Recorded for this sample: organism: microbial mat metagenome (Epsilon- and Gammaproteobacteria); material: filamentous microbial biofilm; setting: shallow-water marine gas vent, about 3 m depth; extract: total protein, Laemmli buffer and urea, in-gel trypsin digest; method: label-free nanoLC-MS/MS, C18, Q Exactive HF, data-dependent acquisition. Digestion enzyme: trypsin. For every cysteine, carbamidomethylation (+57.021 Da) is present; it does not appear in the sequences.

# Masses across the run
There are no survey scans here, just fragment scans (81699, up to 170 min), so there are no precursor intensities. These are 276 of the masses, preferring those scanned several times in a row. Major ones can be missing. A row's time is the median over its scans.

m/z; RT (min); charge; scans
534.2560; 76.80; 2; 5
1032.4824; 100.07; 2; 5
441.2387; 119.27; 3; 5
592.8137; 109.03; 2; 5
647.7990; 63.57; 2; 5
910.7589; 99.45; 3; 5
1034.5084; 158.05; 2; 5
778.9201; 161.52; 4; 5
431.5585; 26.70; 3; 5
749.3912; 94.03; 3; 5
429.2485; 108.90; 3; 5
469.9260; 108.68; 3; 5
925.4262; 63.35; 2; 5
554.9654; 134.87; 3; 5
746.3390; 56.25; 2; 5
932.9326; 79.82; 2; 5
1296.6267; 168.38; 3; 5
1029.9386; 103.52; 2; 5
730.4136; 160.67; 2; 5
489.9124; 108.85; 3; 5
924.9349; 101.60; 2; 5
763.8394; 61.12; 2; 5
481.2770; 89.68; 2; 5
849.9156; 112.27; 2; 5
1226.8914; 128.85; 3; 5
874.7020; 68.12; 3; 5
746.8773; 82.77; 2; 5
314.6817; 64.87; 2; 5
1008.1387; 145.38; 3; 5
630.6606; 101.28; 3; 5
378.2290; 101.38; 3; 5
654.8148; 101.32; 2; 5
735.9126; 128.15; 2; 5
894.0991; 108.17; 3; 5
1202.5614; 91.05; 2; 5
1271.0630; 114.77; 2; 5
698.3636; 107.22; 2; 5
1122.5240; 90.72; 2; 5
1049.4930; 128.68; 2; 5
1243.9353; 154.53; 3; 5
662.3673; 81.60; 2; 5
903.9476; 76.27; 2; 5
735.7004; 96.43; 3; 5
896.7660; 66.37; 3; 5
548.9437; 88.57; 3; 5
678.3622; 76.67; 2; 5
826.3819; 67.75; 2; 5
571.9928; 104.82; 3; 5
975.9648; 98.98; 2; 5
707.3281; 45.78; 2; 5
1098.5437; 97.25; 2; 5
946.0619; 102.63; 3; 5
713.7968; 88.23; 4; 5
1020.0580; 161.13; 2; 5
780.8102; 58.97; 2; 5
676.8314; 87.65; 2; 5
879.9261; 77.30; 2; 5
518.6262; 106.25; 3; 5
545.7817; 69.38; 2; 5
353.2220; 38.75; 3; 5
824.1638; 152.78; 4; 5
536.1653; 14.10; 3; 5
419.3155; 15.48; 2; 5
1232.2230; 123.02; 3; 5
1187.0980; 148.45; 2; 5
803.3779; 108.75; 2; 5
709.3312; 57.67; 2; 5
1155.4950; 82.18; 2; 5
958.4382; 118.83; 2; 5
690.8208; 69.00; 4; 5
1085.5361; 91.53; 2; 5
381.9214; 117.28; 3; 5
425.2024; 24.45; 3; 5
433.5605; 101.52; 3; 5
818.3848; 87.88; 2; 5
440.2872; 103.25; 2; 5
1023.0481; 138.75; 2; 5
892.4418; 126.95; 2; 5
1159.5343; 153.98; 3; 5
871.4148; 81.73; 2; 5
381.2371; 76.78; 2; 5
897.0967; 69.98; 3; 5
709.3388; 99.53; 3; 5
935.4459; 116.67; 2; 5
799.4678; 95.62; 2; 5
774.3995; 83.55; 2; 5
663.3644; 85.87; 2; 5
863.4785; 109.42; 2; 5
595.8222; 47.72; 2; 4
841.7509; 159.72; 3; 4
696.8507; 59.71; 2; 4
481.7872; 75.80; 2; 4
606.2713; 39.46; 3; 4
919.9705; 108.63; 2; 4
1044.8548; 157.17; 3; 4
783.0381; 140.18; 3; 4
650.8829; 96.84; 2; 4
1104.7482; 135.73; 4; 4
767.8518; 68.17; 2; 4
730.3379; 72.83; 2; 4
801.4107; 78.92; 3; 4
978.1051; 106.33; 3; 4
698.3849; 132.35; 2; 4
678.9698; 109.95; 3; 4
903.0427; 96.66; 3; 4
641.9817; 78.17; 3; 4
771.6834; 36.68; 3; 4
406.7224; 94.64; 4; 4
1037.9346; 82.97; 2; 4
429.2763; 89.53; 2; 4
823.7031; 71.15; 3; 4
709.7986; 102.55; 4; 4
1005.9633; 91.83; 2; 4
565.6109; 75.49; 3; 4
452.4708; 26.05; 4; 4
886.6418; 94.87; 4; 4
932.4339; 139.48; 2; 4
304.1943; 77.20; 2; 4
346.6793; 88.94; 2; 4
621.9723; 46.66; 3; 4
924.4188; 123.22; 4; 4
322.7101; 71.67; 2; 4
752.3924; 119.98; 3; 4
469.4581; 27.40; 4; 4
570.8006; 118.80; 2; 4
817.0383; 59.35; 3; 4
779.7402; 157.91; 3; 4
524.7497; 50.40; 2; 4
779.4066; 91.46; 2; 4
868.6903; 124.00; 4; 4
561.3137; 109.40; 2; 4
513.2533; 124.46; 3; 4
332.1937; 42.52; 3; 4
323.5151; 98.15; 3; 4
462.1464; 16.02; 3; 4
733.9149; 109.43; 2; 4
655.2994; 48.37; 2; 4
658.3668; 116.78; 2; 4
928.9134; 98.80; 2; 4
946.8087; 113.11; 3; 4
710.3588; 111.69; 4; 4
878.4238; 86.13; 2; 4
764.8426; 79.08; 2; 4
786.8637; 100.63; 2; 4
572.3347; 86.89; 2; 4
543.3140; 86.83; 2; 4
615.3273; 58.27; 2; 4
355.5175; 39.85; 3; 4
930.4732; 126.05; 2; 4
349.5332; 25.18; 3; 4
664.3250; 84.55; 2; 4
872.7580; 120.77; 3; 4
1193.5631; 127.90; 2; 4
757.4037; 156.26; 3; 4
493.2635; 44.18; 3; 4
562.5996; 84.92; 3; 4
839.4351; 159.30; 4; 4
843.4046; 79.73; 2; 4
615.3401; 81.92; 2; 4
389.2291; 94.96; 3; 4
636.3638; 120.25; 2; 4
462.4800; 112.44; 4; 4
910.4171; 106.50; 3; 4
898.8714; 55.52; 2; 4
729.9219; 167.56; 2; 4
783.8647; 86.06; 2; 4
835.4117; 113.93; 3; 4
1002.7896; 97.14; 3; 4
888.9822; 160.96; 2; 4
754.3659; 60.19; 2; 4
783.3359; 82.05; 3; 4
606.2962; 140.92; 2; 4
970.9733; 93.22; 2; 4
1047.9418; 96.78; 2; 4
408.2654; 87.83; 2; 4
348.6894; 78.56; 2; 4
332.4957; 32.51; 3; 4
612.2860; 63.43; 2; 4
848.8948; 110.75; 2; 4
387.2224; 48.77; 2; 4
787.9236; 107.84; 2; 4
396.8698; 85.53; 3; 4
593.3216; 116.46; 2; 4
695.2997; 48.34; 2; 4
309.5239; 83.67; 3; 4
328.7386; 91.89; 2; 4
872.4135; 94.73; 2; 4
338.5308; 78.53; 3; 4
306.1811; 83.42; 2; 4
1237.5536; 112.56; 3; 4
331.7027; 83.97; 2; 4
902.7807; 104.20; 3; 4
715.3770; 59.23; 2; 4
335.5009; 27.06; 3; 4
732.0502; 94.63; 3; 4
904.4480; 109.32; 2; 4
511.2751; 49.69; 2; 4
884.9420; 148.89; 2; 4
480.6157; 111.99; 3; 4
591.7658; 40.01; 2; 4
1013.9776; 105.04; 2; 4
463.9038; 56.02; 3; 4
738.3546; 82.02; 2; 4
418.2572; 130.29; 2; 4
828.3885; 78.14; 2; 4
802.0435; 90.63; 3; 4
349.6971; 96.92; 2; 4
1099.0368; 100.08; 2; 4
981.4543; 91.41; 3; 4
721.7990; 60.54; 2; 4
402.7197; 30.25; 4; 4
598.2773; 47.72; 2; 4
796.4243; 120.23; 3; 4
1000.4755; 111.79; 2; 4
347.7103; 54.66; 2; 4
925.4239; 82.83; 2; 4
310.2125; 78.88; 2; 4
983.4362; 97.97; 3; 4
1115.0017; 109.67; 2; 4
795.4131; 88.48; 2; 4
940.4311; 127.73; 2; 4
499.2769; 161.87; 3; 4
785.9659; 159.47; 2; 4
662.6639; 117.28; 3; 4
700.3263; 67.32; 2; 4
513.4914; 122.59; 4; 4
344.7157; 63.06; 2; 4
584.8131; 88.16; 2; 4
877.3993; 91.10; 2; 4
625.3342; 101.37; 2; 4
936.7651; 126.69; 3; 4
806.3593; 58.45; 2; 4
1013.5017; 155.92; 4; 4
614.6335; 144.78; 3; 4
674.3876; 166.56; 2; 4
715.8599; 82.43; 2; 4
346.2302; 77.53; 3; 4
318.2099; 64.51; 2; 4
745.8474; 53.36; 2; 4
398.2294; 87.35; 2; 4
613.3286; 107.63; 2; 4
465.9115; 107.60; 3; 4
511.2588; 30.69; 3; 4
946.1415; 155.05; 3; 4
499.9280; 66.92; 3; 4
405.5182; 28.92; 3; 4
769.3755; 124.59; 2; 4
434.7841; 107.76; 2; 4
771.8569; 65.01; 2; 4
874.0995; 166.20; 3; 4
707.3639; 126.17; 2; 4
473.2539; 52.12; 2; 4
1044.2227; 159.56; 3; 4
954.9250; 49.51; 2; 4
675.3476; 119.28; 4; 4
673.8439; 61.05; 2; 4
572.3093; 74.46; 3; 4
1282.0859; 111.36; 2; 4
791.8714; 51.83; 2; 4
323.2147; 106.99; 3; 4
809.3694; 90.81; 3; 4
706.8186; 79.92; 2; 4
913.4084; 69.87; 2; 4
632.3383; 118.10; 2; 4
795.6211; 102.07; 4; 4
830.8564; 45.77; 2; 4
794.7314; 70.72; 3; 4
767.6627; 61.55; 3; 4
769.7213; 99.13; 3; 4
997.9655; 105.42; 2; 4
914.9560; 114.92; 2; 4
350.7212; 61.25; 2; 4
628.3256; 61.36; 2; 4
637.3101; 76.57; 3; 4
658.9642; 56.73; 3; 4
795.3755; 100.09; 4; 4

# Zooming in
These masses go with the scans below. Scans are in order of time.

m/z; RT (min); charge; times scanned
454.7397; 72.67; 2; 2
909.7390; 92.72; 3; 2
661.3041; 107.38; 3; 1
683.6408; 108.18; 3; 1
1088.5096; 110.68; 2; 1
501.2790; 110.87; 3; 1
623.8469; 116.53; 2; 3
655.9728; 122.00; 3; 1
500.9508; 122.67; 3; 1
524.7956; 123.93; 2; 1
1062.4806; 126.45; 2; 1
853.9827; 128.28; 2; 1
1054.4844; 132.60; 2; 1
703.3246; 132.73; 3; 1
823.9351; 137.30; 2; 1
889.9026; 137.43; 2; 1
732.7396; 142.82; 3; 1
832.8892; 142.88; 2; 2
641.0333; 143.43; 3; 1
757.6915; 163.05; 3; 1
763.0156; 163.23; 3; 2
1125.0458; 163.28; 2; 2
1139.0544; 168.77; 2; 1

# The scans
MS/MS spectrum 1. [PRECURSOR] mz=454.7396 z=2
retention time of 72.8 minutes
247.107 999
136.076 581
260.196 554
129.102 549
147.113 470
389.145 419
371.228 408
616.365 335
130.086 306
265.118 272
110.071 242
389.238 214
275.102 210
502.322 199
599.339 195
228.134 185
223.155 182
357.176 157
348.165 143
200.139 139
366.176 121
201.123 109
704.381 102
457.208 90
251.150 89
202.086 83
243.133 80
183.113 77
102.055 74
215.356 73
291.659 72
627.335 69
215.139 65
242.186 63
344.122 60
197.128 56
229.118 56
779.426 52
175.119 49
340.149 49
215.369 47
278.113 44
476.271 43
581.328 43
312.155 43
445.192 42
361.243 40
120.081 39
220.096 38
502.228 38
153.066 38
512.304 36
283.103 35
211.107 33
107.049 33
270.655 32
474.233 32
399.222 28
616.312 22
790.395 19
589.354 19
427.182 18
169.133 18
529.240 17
Annotation: 147.113 y(1), 260.196 y(2), 389.238 y(3), 502.322 y(4), 616.365 y(5), 779.426 y(6), 129.102 y(1)-H2O, 130.086 y(1)-NH3, 242.186 y(2)-H2O, 371.228 y(3)-H2O, 599.339 y(5)-NH3, 275.102 b(2)-H2O, 389.145 b(3)-H2O, 502.228 b(4)-H2O, 102.055 a(1), 265.118 a(2), 200.139 internal NL-CO, 215.139 internal LE-CO, 228.134 internal NL, 243.133 internal LE, 278.113 internal YN, 357.176 internal NLE, 136.076 immonium Y
Proposed sequence: EYNLELK
Match probability: 98%
Other candidates: none in contention

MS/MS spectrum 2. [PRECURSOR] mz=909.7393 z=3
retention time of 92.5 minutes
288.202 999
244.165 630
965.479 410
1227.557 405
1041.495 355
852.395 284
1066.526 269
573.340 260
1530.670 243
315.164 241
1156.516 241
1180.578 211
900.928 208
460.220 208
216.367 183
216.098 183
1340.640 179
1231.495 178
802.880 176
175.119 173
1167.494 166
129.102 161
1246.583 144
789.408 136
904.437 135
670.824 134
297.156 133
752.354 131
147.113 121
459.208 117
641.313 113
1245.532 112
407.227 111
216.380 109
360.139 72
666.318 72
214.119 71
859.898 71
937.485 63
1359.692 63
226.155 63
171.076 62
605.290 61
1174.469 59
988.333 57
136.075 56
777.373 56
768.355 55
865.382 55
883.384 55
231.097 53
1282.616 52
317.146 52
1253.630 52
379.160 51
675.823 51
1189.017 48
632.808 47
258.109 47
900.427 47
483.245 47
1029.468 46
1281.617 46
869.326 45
Annotation: 147.113 y(1), 244.165 y(2), 605.290 y(5), 768.355 y(6), 883.384 y(7), 1174.469 y(10), 1231.495 y(11), 666.318 b(6), 852.395 b(7), 965.479 b(8), 483.245 b(8)++, 1066.526 b(9), 1180.578 b(10), 1281.617 b(11), 641.313 b(11)++, 777.373 b(14)++, 129.102 y(1)-H2O, 226.155 y(2)-H2O, 865.382 y(7)-H2O, 1167.494 y(11)-CH4SO, 632.808 b(11)-NH3++, 675.823 b(12)-H2O++, 937.485 a(8), 1253.630 a(11), 317.146 internal TNT, 136.075 immonium Y, 1282.616 b(11) iso1
Proposed sequence: RPPEGEWLTNTSQGGSM[+15.9949]DYM[+15.9949]DVPK
Match probability: 99%
Other candidates: none in contention

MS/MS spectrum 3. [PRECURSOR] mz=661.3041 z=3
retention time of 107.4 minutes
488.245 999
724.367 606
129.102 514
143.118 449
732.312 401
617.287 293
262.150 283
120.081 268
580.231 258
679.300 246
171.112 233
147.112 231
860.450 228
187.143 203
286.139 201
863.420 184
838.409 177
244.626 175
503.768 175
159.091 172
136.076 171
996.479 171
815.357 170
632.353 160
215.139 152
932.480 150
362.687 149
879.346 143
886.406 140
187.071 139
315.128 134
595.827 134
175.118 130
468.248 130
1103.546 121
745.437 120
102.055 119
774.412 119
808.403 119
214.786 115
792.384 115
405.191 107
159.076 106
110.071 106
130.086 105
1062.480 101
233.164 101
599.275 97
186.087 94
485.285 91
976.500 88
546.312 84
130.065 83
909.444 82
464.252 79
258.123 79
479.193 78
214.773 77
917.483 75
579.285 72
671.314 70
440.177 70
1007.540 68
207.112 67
Annotation: 175.118 y(1), 262.150 y(2), 488.245 y(4), 244.626 y(4)++, 617.287 y(5), 732.312 y(6), 879.346 y(7), 440.177 y(7)++, 485.285 b(4), 632.353 b(5), 745.437 b(6), 917.483 b(8), 1103.546 b(10), 599.275 y(5)-H2O, 286.139 internal LGD, 405.191 internal WAF, 102.055 immonium E, 120.081 immonium F, 159.091 immonium W
Proposed sequence: KVWAFLGDGEM[+15.9949]DEPESR
Match probability: 99%
Other candidates: none in contention

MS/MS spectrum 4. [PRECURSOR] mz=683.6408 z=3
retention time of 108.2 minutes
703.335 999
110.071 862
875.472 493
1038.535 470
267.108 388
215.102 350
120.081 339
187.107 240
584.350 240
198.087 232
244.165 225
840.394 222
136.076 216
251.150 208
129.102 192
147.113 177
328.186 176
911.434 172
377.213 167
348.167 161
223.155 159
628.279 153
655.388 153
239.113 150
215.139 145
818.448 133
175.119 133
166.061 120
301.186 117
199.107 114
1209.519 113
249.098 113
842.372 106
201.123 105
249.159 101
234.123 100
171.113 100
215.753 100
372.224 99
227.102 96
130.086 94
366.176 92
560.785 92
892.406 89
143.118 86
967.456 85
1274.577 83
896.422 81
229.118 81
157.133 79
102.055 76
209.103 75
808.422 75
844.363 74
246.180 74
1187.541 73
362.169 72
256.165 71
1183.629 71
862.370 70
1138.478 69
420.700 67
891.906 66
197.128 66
Annotation: 147.113 y(1), 703.335 y(6), 840.394 y(7), 420.700 y(7)++, 911.434 y(8), 1187.541 y(10), 1274.577 y(11), 842.372 y(14)++, 891.906 y(15)++, 267.108 b(2), 366.176 b(3), 628.279 b(5), 862.370 b(7), 1138.478 b(9), 1209.519 b(10), 129.102 y(1)-H2O, 130.086 y(1)-NH3, 249.098 b(2)-H2O, 348.167 b(3)-H2O, 844.363 b(7)-H2O, 239.113 a(2), 201.123 internal EV-CO, 209.103 internal AH, 229.118 internal EV, 102.055 immonium E, 110.071 immonium H, 120.081 immonium F, 892.406 y(15)++ iso1
Proposed sequence: HEVFDFSFEAHPNDTT[+27.9949]K
Match probability: 45%
Other candidates: HEVFDFSFEAHPNDT[+27.9949]TK (confidence 45%)
The doubt is over which residue is modified.

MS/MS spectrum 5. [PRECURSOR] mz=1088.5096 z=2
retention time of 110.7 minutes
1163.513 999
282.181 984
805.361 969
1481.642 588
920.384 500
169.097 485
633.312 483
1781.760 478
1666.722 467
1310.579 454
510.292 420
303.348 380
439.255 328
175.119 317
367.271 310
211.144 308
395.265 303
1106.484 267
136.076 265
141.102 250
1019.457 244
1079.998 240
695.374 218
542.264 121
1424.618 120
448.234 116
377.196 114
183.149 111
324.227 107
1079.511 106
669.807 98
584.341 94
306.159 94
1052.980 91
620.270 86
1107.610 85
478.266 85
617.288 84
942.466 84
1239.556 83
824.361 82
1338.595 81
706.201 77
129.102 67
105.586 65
Annotation: -
Proposed sequence: unidentified

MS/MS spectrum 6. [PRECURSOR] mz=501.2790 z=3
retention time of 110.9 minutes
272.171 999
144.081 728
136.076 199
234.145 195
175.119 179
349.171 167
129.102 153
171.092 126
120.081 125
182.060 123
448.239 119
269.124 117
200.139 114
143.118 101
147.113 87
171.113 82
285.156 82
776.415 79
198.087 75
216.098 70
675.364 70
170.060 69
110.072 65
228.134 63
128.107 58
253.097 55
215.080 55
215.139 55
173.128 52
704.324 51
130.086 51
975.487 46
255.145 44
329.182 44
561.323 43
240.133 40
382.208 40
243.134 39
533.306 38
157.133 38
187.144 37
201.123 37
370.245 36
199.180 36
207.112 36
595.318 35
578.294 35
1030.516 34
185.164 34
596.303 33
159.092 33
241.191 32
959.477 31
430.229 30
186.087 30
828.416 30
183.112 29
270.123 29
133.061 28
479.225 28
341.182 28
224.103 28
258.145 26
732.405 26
Annotation: 147.113 y(1), 234.145 y(2), 349.171 y(3), 448.239 y(4), 561.323 y(5), 675.364 y(6), 776.415 y(7), 171.113 b(2), 285.156 b(3), 129.102 y(1)-H2O, 130.086 y(1)-NH3, 430.229 y(4)-H2O, 329.182 y(6)-H2O++, 595.318 b(7)-H2O, 596.303 b(7)-NH3, 143.118 a(2), 198.087 internal GGT-H2O, 216.098 internal GGT, 228.134 internal IGG
Proposed sequence: VANIGGTITNIVN[+0.9840]SK
Match probability: 99%
Other candidates: none in contention

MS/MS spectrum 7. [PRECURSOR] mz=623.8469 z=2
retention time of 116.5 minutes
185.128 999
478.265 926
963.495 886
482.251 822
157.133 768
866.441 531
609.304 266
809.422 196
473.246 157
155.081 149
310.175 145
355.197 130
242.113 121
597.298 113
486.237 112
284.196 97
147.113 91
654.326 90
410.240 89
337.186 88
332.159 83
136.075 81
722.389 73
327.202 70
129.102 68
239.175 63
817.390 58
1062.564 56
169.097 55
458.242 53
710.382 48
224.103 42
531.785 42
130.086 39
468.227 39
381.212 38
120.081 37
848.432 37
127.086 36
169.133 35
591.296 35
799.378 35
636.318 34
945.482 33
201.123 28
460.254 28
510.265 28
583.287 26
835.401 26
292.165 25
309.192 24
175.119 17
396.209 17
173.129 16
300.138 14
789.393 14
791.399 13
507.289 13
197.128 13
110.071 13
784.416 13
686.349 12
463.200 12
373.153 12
Annotation: 147.113 y(1), 310.175 y(2), 381.212 y(3), 478.265 y(4), 609.304 y(5), 722.389 y(6), 809.422 y(7), 866.441 y(8), 963.495 y(9), 482.251 y(9)++, 1062.564 y(10), 531.785 y(10)++, 185.128 b(2), 284.196 b(3), 129.102 y(1)-H2O, 130.086 y(1)-NH3, 292.165 y(2)-H2O, 460.254 y(4)-H2O, 396.209 y(7)-H2O++, 848.432 y(8)-H2O, 945.482 y(9)-H2O, 473.246 y(9)-H2O++, 507.289 b(6)-H2O, 157.133 a(2), 127.086 internal PG-CO, 155.081 internal PG, 169.097 internal PA, 169.133 internal VP-CO, 173.129 internal SI-CO, 197.128 internal VP, 201.123 internal SI, 224.103 internal PGS-H2O, 242.113 internal PGS, 300.138 internal MPA, 332.159 internal PAY, 355.197 internal PGSI, 463.200 internal MPAY, 486.237 internal PGSIM, 583.287 internal PGSIMP, 136.075 immonium Y
Proposed sequence: AIVPGSIMPAYK
Match probability: 99%
Other candidates: none in contention

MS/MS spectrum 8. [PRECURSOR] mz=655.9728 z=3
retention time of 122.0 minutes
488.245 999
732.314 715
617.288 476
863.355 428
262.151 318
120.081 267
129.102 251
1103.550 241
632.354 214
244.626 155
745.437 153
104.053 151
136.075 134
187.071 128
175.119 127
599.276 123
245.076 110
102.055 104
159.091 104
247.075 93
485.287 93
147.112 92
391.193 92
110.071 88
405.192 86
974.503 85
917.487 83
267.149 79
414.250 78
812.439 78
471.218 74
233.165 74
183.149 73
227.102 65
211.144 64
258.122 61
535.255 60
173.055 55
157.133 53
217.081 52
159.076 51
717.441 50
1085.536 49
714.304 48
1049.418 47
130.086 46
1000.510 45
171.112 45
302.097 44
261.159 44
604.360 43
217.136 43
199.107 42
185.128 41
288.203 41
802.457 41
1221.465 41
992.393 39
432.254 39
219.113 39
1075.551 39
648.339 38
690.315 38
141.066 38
Relative to scan 3, the neutral mass is about 15.99 Da lighter. The peaks in common include scan 3's b(8), b(10), y(1), y(2), y(4), y(4)++, y(5) and y(6). Moved by the same mass: scan 3's y(7) to 863.355.
Annotation: 175.119 y(1), 262.151 y(2), 391.193 y(3), 488.245 y(4), 244.626 y(4)++, 617.288 y(5), 732.314 y(6), 863.355 y(7), 992.393 y(8), 1049.418 y(9), 1221.465 y(11), 414.250 b(3), 485.287 b(4), 632.354 b(5), 745.437 b(6), 802.457 b(7), 917.487 b(8), 974.503 b(9), 1103.550 b(10), 471.218 y(4)-NH3, 599.276 y(5)-H2O, 714.304 y(6)-H2O, 211.144 b(2)-NH3, 1085.536 b(10)-H2O, 604.360 a(5), 717.441 a(6), 1075.551 a(10), 159.076 internal GE-CO, 171.112 internal LG, 173.055 internal GD, 187.071 internal GE, 199.107 internal EP-CO, 217.081 internal ES, 219.113 internal AF, 227.102 internal EP, 233.165 internal FL-CO, 245.076 internal DE, 247.075 internal MD, 258.122 internal WA, 261.159 internal FL, 302.097 internal DGE, 405.192 internal WAF, 102.055 immonium E, 104.053 immonium M, 120.081 immonium F, 159.091 immonium W
Proposed sequence: KVWAFLGDGEMDEPESR
Match probability: 99%
Other candidates: none in contention

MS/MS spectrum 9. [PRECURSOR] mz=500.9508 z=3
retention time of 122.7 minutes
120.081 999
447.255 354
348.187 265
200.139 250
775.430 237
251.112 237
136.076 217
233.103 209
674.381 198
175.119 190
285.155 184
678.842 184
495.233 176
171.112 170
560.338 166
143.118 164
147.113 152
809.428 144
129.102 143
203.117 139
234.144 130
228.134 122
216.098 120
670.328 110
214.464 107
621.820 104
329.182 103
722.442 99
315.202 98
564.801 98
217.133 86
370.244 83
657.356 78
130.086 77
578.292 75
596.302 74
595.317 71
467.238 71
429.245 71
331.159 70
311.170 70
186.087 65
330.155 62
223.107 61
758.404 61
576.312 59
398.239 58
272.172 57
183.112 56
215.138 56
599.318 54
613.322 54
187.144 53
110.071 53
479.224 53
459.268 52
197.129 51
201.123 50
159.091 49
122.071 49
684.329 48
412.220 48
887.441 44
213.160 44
Against scan 6, the neutral mass is about 0.98 Da lighter. The peaks in common include that scan's b(2), b(3), y(1) and y(2). Moved by the same mass: that scan's y(3) to 348.187, y(4) to 447.255, y(5) to 560.338, y(6) to 674.381, y(7) to 775.430.
Annotation: 147.113 y(1), 234.144 y(2), 348.187 y(3), 447.255 y(4), 560.338 y(5), 674.381 y(6), 775.430 y(7), 171.112 b(2), 285.155 b(3), 398.239 b(4), 129.102 y(1)-H2O, 130.086 y(1)-NH3, 331.159 y(3)-NH3, 429.245 y(4)-H2O, 657.356 y(6)-NH3, 329.182 y(6)-NH3++, 758.404 y(7)-NH3, 595.317 b(7)-H2O, 596.302 b(7)-NH3, 143.118 a(2), 370.244 a(4), 216.098 internal GGT, 228.134 internal IGG
Proposed sequence: VANIGGTITNIVNSK
Match probability: 99%
Other candidates: none in contention

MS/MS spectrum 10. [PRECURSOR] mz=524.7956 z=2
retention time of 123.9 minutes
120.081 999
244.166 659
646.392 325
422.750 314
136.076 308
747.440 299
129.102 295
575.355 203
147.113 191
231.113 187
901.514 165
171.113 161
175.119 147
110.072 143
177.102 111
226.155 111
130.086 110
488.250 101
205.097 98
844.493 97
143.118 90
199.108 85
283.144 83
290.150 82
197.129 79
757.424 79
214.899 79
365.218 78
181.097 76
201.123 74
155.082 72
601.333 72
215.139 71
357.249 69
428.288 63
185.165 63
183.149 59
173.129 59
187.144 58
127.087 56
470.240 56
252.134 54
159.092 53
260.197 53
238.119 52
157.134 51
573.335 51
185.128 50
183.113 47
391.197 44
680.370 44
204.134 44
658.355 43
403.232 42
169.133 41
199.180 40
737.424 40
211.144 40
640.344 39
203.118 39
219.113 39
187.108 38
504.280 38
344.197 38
Annotation: 147.113 y(1), 244.166 y(2), 357.249 y(3), 428.288 y(4), 575.355 y(5), 646.392 y(6), 747.440 y(7), 844.493 y(8), 422.750 y(8)++, 901.514 y(9), 205.097 b(2), 129.102 y(1)-H2O, 130.086 y(1)-NH3, 226.155 y(2)-H2O, 365.218 y(7)-H2O++, 177.102 a(2), 127.087 internal GP-CO, 155.082 internal GP, 157.134 internal AL-CO, 171.113 internal PT-CO, 181.097 internal PT-H2O, 183.149 internal LP-CO, 185.128 internal AL, 199.108 internal PT, 211.144 internal LP, 219.113 internal AF, 290.150 internal AFA, 391.197 internal TAFA, 403.232 internal AFAL, 488.250 internal PTAFA, 601.333 internal PTAFAL, 120.081 immonium F
Proposed sequence: FGPTAFALPK
Match probability: 99%
Other candidates: none in contention

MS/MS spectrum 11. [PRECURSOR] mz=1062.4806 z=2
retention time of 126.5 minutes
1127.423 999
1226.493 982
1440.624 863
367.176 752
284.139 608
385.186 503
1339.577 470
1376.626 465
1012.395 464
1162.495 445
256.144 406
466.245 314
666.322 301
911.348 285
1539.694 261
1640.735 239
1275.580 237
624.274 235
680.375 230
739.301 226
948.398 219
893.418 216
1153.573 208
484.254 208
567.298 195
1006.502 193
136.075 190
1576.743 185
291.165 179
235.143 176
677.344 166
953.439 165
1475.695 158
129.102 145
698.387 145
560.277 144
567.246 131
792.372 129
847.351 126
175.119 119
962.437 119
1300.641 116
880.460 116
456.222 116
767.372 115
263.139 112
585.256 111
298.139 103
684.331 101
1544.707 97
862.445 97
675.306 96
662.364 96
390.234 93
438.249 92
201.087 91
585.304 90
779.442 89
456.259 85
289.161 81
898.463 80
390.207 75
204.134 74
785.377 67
Annotation: 175.119 y(1), 289.161 y(3), 390.207 y(4), 624.274 y(6), 739.301 y(7), 911.348 y(9), 1012.395 y(10), 1127.423 y(11), 1226.493 y(12), 1339.577 y(13), 1440.624 y(14), 1539.694 y(15), 1640.735 y(16), 962.437 y(18)++, 201.087 b(2), 298.139 b(3), 684.331 b(6), 785.377 b(7), 898.463 b(8), 560.277 y(6)-CH4SO, 675.306 y(7)-CH4SO, 847.351 y(9)-CH4SO, 948.398 y(10)-CH4SO, 1162.495 y(12)-CH4SO, 1275.580 y(13)-CH4SO, 1376.626 y(14)-CH4SO, 1475.695 y(15)-CH4SO, 1576.743 y(16)-CH4SO, 953.439 y(18)-H2O++, 666.322 b(6)-H2O, 767.372 b(7)-H2O, 880.460 b(8)-H2O, 256.144 internal PW-CO, 284.139 internal PW, 367.176 internal PWT-H2O, 385.186 internal PWT, 484.254 internal PWTV, 585.304 internal PWTVT, 698.387 internal PWTVTL
Proposed sequence: AEPWTVTLVDTGDDSM[+15.9949]TGGR
Match probability: 99%
Other candidates: none in contention

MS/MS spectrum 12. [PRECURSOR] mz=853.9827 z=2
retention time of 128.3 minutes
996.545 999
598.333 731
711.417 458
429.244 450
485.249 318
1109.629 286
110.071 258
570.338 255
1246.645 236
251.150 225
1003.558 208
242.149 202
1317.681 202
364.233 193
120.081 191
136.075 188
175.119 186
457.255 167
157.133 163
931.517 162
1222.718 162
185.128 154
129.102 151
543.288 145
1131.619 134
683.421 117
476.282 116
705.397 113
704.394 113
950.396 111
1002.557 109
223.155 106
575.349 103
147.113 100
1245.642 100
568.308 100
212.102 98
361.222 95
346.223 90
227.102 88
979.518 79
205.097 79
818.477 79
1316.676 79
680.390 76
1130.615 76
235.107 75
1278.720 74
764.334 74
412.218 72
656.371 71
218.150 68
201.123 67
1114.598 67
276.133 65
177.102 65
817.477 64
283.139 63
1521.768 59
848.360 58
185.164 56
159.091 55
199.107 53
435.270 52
Annotation: 147.113 y(1), 218.150 y(2), 429.244 y(4), 543.288 y(5), 656.371 y(6), 996.545 y(10), 1109.629 y(11), 1222.718 y(12), 680.390 y(13)++, 235.107 b(2), 485.249 b(4), 598.333 b(5), 711.417 b(6), 1278.720 b(12), 129.102 y(1)-H2O, 201.123 y(2)-NH3, 412.218 y(4)-NH3, 979.518 y(10)-NH3, 457.255 a(4), 570.338 a(5), 683.421 a(6), 157.133 internal AL-CO, 185.128 internal AL, 212.102 internal NP, 223.155 internal LH-CO, 251.150 internal LH, 283.139 internal PNA, 364.233 internal LHL, 435.270 internal ALHL, 568.308 internal PSGVLN, 110.071 immonium H, 136.075 immonium Y
Proposed sequence: YALHLIPSGVLNPNAK
Match probability: 99%
Other candidates: none in contention

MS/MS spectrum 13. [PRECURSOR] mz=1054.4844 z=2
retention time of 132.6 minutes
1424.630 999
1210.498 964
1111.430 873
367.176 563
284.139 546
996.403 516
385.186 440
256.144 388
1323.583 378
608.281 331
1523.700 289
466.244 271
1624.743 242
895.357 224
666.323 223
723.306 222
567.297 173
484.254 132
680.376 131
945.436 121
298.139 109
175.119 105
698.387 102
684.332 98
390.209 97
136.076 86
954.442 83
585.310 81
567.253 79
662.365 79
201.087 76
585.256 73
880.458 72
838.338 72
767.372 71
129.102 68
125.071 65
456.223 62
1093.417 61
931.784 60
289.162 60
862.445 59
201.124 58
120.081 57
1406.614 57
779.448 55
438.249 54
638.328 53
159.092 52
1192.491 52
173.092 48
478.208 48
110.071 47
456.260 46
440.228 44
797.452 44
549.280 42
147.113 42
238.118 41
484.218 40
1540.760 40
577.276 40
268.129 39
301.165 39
Compared with scan 11, the neutral mass is about 15.99 Da lighter. Recurring here: that scan's b(2), b(3), b(6), y(1), y(3) and y(4). Moved by the same mass: scan 11's y(6) to 608.281, y(7) to 723.306, y(9) to 895.357, y(10) to 996.403, y(11) to 1111.430.
Annotation: 175.119 y(1), 289.162 y(3), 390.209 y(4), 608.281 y(6), 723.306 y(7), 838.338 y(8), 895.357 y(9), 996.403 y(10), 1111.430 y(11), 1210.498 y(12), 1323.583 y(13), 1424.630 y(14), 1523.700 y(15), 1624.743 y(16), 954.442 y(18)++, 201.087 b(2), 298.139 b(3), 484.218 b(4), 684.332 b(6), 1093.417 y(11)-H2O, 1192.491 y(12)-H2O, 1406.614 y(14)-H2O, 945.436 y(18)-H2O++, 567.253 b(5)-H2O, 666.323 b(6)-H2O, 767.372 b(7)-H2O, 880.458 b(8)-H2O, 173.092 a(2), 456.223 a(4), 201.124 internal TV, 256.144 internal PW-CO, 284.139 internal PW, 367.176 internal PWT-H2O, 385.186 internal PWT, 484.254 internal PWTV, 698.387 internal PWTVTL, 159.092 immonium W
Proposed sequence: AEPWTVTLVDTGDDSMTGGR
Match probability: 99%
Other candidates: none in contention

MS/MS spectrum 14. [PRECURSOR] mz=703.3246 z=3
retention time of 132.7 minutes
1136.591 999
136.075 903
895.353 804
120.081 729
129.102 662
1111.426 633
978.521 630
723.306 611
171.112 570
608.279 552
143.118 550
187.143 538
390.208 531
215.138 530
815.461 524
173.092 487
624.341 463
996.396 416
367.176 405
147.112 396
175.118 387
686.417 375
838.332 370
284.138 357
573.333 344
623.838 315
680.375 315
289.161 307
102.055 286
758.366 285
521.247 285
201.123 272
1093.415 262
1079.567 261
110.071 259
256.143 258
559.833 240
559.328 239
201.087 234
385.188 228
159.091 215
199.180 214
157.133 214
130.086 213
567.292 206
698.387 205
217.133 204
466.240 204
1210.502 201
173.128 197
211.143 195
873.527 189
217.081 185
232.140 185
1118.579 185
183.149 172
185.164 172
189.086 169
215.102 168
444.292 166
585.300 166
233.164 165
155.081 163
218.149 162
Same neutral mass as scan 13, at another charge and at about the same time. The peaks in common include that scan's y(4), y(6), y(7), y(8), y(9), y(10), y(11) and y(12).
Annotation: 175.118 y(1), 232.140 y(2), 289.161 y(3), 390.208 y(4), 521.247 y(5), 608.279 y(6), 723.306 y(7), 838.332 y(8), 895.353 y(9), 996.396 y(10), 1111.426 y(11), 1210.502 y(12), 201.087 b(2), 1093.415 y(11)-H2O, 173.092 a(2), 367.176 internal PWT-H2O, 385.188 internal PWT, 585.300 internal PWTVT, 698.387 internal PWTVTL, 102.055 immonium E, 159.091 immonium W
Proposed sequence: AEPWTVTLVDTGDDSMTGGR
Match probability: 99%
Other candidates: none in contention

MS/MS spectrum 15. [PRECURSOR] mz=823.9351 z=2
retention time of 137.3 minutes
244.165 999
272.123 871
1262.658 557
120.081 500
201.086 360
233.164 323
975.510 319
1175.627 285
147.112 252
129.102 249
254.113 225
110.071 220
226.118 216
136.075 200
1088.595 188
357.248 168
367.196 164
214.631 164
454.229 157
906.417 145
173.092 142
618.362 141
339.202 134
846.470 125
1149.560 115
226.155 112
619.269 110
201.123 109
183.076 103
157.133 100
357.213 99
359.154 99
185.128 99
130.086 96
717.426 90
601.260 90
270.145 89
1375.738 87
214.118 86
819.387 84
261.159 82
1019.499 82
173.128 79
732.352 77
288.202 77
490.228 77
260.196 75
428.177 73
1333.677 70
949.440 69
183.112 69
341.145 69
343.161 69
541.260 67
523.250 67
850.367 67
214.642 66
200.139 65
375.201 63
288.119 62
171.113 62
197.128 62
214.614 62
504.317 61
Annotation: -
Proposed sequence: no confident match

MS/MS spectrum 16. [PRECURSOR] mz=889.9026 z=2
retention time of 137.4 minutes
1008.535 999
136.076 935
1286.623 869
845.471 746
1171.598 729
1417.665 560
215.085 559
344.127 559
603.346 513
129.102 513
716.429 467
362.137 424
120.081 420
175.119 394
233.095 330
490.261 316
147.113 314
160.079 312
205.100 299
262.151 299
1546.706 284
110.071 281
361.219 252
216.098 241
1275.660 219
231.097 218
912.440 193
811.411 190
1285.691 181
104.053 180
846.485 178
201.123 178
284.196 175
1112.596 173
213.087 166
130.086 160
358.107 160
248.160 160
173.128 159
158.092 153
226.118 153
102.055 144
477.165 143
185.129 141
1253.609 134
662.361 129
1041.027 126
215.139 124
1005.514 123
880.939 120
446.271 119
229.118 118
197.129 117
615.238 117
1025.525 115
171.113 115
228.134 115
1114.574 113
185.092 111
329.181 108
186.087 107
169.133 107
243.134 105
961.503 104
Annotation: 175.119 y(1), 262.151 y(2), 361.219 y(3), 490.261 y(4), 603.346 y(5), 716.429 y(6), 845.471 y(7), 1008.535 y(8), 1171.598 y(9), 1286.623 y(10), 1417.665 y(11), 1546.706 y(12), 233.095 b(2), 362.137 b(3), 158.092 y(1)-NH3, 215.085 b(2)-H2O, 344.127 b(3)-H2O, 205.100 a(2), 201.123 internal EV-CO, 213.087 internal TE-H2O, 215.139 internal EI-CO, 229.118 internal EV, 231.097 internal TE, 243.134 internal EI, 477.165 internal TEMD, 102.055 immonium E, 104.053 immonium M, 136.076 immonium Y
Proposed sequence: MTEMDYYEILEVSR
Match probability: 99%
Other candidates: none in contention

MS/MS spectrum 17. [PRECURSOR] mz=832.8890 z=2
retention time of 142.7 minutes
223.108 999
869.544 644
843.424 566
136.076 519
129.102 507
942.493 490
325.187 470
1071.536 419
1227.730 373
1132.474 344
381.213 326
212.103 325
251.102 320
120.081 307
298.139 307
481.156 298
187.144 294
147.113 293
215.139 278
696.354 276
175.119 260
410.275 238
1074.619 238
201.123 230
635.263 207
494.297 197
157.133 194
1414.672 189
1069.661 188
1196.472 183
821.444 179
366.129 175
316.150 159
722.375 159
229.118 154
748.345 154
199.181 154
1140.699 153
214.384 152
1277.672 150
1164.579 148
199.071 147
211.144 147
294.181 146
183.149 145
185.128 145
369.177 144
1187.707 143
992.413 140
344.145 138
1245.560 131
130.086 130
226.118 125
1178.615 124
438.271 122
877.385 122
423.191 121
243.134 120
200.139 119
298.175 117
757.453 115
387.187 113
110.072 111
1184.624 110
Annotation: 147.113 y(1), 294.181 y(2), 381.213 y(3), 494.297 y(4), 696.354 y(6), 843.424 y(7), 942.493 y(8), 1071.536 y(9), 1184.624 y(10), 1414.672 y(12), 251.102 b(2), 366.129 b(3), 481.156 b(4), 129.102 y(1)-H2O, 130.086 y(1)-NH3, 223.108 a(2), 298.139 internal SDI-H2O, 316.150 internal SDI, 344.145 internal DDL, 120.081 immonium F, 136.076 immonium Y
Proposed sequence: SYDDLEVFSDISFK
Match probability: 99%
Other candidates: none in contention

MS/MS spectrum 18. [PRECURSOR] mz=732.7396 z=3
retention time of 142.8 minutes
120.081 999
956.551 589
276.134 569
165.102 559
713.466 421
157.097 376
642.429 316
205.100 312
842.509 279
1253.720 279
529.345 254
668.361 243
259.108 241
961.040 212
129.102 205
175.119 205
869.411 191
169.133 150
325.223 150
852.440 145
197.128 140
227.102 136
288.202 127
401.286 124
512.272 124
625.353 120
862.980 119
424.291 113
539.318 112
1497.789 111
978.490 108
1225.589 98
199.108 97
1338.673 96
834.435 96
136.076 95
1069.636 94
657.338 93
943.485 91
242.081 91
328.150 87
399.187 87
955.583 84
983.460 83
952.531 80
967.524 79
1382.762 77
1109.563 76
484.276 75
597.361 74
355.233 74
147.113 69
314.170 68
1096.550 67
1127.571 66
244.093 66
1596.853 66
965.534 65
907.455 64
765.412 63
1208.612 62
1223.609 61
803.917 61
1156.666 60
Annotation: 175.119 y(1), 288.202 y(2), 401.286 y(3), 529.345 y(4), 642.429 y(5), 713.466 y(6), 842.509 y(7), 956.551 y(8), 1069.636 y(9), 1156.666 y(10), 1253.720 y(11), 1382.762 y(12), 1497.789 y(13), 1596.853 y(14), 862.980 y(15)++, 961.040 y(17)++, 276.134 b(2), 943.485 b(8), 1127.571 b(10), 834.435 b(15)++, 952.531 y(17)-NH3++, 259.108 b(2)-NH3, 1109.563 b(10)-H2O, 169.133 internal PV-CO, 197.128 internal PV, 199.108 internal EP-CO, 227.102 internal EP, 244.093 internal NE, 314.170 internal EAL, 325.223 internal PVK, 355.233 internal LQI, 424.291 internal PVKV, 539.318 internal PVKVD, 668.361 internal PVKVDE, 120.081 immonium F
Proposed sequence: FQPVKVDEPSINEALQILR
Match probability: 99%
Other candidates: none in contention

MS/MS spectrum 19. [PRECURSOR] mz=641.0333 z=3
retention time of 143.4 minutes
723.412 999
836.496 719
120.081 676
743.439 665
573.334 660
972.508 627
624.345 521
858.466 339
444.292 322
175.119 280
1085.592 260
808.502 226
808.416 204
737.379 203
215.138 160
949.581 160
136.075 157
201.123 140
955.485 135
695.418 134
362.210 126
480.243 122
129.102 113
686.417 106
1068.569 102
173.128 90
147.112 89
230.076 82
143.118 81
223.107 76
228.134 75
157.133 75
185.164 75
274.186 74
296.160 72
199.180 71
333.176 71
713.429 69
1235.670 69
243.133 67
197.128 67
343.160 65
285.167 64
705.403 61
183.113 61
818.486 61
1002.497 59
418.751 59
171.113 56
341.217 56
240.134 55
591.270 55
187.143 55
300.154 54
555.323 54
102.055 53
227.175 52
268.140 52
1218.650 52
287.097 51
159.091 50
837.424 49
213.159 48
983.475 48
Annotation: 147.112 y(1), 624.345 y(5), 723.412 y(6), 362.210 y(6)++, 836.496 y(7), 418.751 y(7)++, 949.581 y(8), 972.508 b(11), 1085.592 b(12), 129.102 y(1)-H2O, 705.403 y(6)-H2O, 818.486 y(7)-H2O, 157.133 a(2), 143.118 internal GL-CO, 171.113 internal GL, 173.128 internal LS-CO, 183.113 internal LS-H2O, 185.164 internal LV-CO, 199.180 internal LL-CO, 201.123 internal LS, 213.159 internal LV, 227.175 internal LL, 228.134 internal GLG, 120.081 immonium F
Proposed sequence: ALSGLGMVVGSLLVSRFSK
Match probability: 65%
Other candidates: none in contention

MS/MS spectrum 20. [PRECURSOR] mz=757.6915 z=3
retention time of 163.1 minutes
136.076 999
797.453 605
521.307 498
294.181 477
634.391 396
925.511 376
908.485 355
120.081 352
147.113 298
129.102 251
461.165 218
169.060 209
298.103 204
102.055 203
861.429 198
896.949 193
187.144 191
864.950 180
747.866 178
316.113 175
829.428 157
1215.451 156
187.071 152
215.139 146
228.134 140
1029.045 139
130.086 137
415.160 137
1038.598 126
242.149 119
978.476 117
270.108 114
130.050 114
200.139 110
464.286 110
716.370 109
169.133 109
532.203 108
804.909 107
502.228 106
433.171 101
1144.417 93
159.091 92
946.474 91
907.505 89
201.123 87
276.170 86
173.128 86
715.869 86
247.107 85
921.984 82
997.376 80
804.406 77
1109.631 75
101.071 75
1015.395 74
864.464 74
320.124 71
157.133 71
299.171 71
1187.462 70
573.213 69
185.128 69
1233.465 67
Annotation: 147.113 y(1), 294.181 y(2), 464.286 y(4), 521.307 y(5), 634.391 y(6), 797.453 y(7), 925.511 y(8), 1038.598 y(9), 1109.631 y(10), 747.866 y(13)++, 804.406 y(14)++, 861.429 y(15)++, 896.949 y(16)++, 978.476 y(17)++, 187.071 b(2), 316.113 b(3), 1015.395 b(9), 1233.465 b(11), 129.102 y(1)-H2O, 130.086 y(1)-NH3, 276.170 y(2)-H2O, 908.485 y(8)-NH3, 715.869 y(13)-CH4SO++, 829.428 y(15)-CH4SO++, 864.950 y(16)-CH4SO++, 946.474 y(17)-CH4SO++, 169.060 b(2)-H2O, 298.103 b(3)-H2O, 461.165 b(4)-H2O, 532.203 b(5)-H2O, 997.376 b(9)-H2O, 1144.417 b(10)-H2O, 1215.451 b(11)-H2O, 102.055 a(1), 157.133 internal AL-CO, 173.128 internal LS-CO, 185.128 internal AL, 200.139 internal NL-CO, 201.123 internal LS, 228.134 internal NL, 242.149 internal LQ, 299.171 internal ANL, 101.071 immonium Q, 120.081 immonium F, 136.076 immonium Y, 716.370 y(13)-CH4SO++ iso1, 804.909 y(14)++ iso1
Proposed sequence: EGEYANLSEM[+15.9949]ALQYLGGIFK plus a sodium ion in place of a proton (+21.982 Da), site not determined
Match probability: 90%
Other candidates: none in contention

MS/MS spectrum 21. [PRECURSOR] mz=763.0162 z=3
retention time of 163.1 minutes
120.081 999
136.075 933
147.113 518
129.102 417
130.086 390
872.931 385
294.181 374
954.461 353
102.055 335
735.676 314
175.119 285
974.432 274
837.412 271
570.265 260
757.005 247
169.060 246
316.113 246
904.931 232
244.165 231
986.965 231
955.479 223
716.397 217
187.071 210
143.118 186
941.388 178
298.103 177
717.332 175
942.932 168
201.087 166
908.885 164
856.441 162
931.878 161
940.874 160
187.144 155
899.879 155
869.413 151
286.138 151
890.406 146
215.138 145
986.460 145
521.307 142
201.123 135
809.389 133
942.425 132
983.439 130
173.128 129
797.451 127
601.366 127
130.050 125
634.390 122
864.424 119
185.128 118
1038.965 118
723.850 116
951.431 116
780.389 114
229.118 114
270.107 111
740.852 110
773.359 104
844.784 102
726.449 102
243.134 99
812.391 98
Relative to scan 20, this peptide measures about 15.97 Da heavier. Shared peaks include that scan's b(2), b(3), y(1), y(2), y(5), y(6) and y(7). Shifted by that mass, divided by the ion's charge: scan 20's y(14)++ to 812.391, y(15)++ to 869.413, y(16)++ to 904.931, y(17)++ to 986.460.
Annotation: 147.113 y(1), 294.181 y(2), 521.307 y(5), 634.390 y(6), 797.451 y(7), 812.391 y(14)++, 869.413 y(15)++, 904.931 y(16)++, 986.460 y(17)++, 187.071 b(2), 316.113 b(3), 129.102 y(1)-H2O, 130.086 y(1)-NH3, 780.389 y(14)-CH4SO++, 837.412 y(15)-CH4SO++, 872.931 y(16)-CH4SO++, 954.461 y(17)-CH4SO++, 169.060 b(2)-H2O, 298.103 b(3)-H2O, 102.055 a(1), 757.005 p-H2O+++, 173.128 internal LS-CO, 185.128 internal AL, 201.123 internal LS, 120.081 immonium F, 136.075 immonium Y, 986.965 y(17)++ iso1
Proposed sequence: EGEYANLSEM[+15.9949]ALQYLGGIFK with a potassium ion in place of a proton (+37.956 Da) (unlocalised)
Match probability: 90%
Other candidates: none in contention

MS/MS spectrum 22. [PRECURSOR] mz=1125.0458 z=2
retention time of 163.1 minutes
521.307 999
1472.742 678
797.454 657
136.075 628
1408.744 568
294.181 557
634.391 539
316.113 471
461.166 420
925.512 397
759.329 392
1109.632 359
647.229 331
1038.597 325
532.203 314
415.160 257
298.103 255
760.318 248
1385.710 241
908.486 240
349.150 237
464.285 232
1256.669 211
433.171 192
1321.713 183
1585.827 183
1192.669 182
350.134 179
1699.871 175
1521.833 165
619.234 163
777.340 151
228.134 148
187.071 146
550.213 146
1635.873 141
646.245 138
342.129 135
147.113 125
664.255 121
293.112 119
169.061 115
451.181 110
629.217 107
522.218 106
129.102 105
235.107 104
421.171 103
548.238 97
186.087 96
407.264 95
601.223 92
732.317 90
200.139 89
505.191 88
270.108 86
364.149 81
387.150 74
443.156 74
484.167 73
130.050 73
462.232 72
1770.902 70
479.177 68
Compared with scan 20, this peptide measures about 21.98 Da lighter. Recurring here: scan 20's y(2), y(4), y(5), y(6), y(7), y(8), y(9) and y(10).
Annotation: 147.113 y(1), 294.181 y(2), 407.264 y(3), 464.285 y(4), 521.307 y(5), 634.391 y(6), 797.454 y(7), 925.512 y(8), 1038.597 y(9), 1109.632 y(10), 1256.669 y(11), 1385.710 y(12), 1472.742 y(13), 1585.827 y(14), 1699.871 y(15), 1770.902 y(16), 187.071 b(2), 316.113 b(3), 479.177 b(4), 550.213 b(5), 664.255 b(6), 777.340 b(7), 129.102 y(1)-H2O, 908.486 y(8)-NH3, 1192.669 y(11)-CH4SO, 1321.713 y(12)-CH4SO, 1408.744 y(13)-CH4SO, 1521.833 y(14)-CH4SO, 1635.873 y(15)-CH4SO, 169.061 b(2)-H2O, 298.103 b(3)-H2O, 461.166 b(4)-H2O, 532.203 b(5)-H2O, 646.245 b(6)-H2O, 647.229 b(6)-NH3, 759.329 b(7)-H2O, 760.318 b(7)-NH3, 451.181 a(4), 522.218 a(5), 186.087 internal AN, 200.139 internal NL-CO, 228.134 internal NL, 235.107 internal YA, 293.112 internal EY, 349.150 internal YAN, 350.134 internal GEY, 364.149 internal EYA, 421.171 internal GEYA, 462.232 internal YANL, 136.075 immonium Y
Proposed sequence: EGEYANLSEM[+15.9949]ALQYLGGIFK
Match probability: 99%
Other candidates: none in contention

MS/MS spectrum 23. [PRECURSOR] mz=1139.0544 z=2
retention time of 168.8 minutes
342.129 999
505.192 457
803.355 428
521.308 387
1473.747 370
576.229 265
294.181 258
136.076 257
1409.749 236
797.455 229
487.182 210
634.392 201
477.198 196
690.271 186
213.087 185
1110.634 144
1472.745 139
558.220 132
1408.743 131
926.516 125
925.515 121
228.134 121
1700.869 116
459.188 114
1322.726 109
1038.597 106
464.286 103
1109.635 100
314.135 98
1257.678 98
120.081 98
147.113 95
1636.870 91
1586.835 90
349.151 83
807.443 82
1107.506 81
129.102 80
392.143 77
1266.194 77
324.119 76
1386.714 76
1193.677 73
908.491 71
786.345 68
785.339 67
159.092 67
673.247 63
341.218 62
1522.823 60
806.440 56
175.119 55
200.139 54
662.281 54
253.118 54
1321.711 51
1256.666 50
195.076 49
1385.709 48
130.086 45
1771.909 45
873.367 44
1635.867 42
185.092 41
Against scan 22, this peptide measures about 28.02 Da heavier. Recurring here: scan 22's y(6), y(7), y(8), y(9), y(10), y(11), y(12) and y(13).
Annotation: 147.113 y(1), 294.181 y(2), 464.286 y(4), 521.308 y(5), 634.392 y(6), 797.455 y(7), 925.515 y(8), 1038.597 y(9), 1109.635 y(10), 1256.666 y(11), 1385.709 y(12), 1472.745 y(13), 129.102 y(1)-H2O, 130.086 y(1)-NH3, 908.491 y(8)-NH3, 1321.711 y(12)-CH4SO, 1408.743 y(13)-CH4SO, 1635.867 y(15)-CH4SO, 228.134 internal LGG, 341.218 internal LGGI, 349.151 internal YAN, 477.198 internal LSEM[+15.9949], 120.081 immonium F, 136.076 immonium Y, 926.516 y(8) iso1, 1386.714 y(12) iso1
Proposed sequence: E[+14.0157]GE[+14.0157]YANLSEM[+15.9949]ALQYLGGIFK
Match probability: 80%
Other candidates: none in contention

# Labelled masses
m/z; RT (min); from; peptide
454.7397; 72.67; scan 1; EYNLELK
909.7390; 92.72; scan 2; RPPEGEWLTNTSQGGSM[+15.9949]DYM[+15.9949]DVPK
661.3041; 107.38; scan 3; KVWAFLGDGEM[+15.9949]DEPESR
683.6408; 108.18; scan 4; HEVFDFSFEAHPNDTT[+27.9949]K (site uncertain)
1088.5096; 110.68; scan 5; unlabelled
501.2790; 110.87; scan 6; VANIGGTITNIVN[+0.9840]SK
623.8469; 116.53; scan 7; AIVPGSIMPAYK
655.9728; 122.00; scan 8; KVWAFLGDGEMDEPESR
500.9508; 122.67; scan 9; VANIGGTITNIVNSK
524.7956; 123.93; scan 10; FGPTAFALPK
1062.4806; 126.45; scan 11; AEPWTVTLVDTGDDSM[+15.9949]TGGR
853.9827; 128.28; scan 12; YALHLIPSGVLNPNAK
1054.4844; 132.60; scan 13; AEPWTVTLVDTGDDSMTGGR
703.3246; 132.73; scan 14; AEPWTVTLVDTGDDSMTGGR
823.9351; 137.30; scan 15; unlabelled
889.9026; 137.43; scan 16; MTEMDYYEILEVSR
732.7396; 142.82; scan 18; FQPVKVDEPSINEALQILR
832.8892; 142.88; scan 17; SYDDLEVFSDISFK
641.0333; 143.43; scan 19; ALSGLGMVVGSLLVSRFSK (uncertain)
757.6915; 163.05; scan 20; EGEYANLSEM[+15.9949]ALQYLGGIFK + a sodium ion in place of a proton (+21.982 Da) (site open)
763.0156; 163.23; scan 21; EGEYANLSEM[+15.9949]ALQYLGGIFK + a potassium ion in place of a proton (+37.956 Da) (site open)
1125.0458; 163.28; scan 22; EGEYANLSEM[+15.9949]ALQYLGGIFK
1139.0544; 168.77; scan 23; E[+14.0157]GE[+14.0157]YANLSEM[+15.9949]ALQYLGGIFK (uncertain)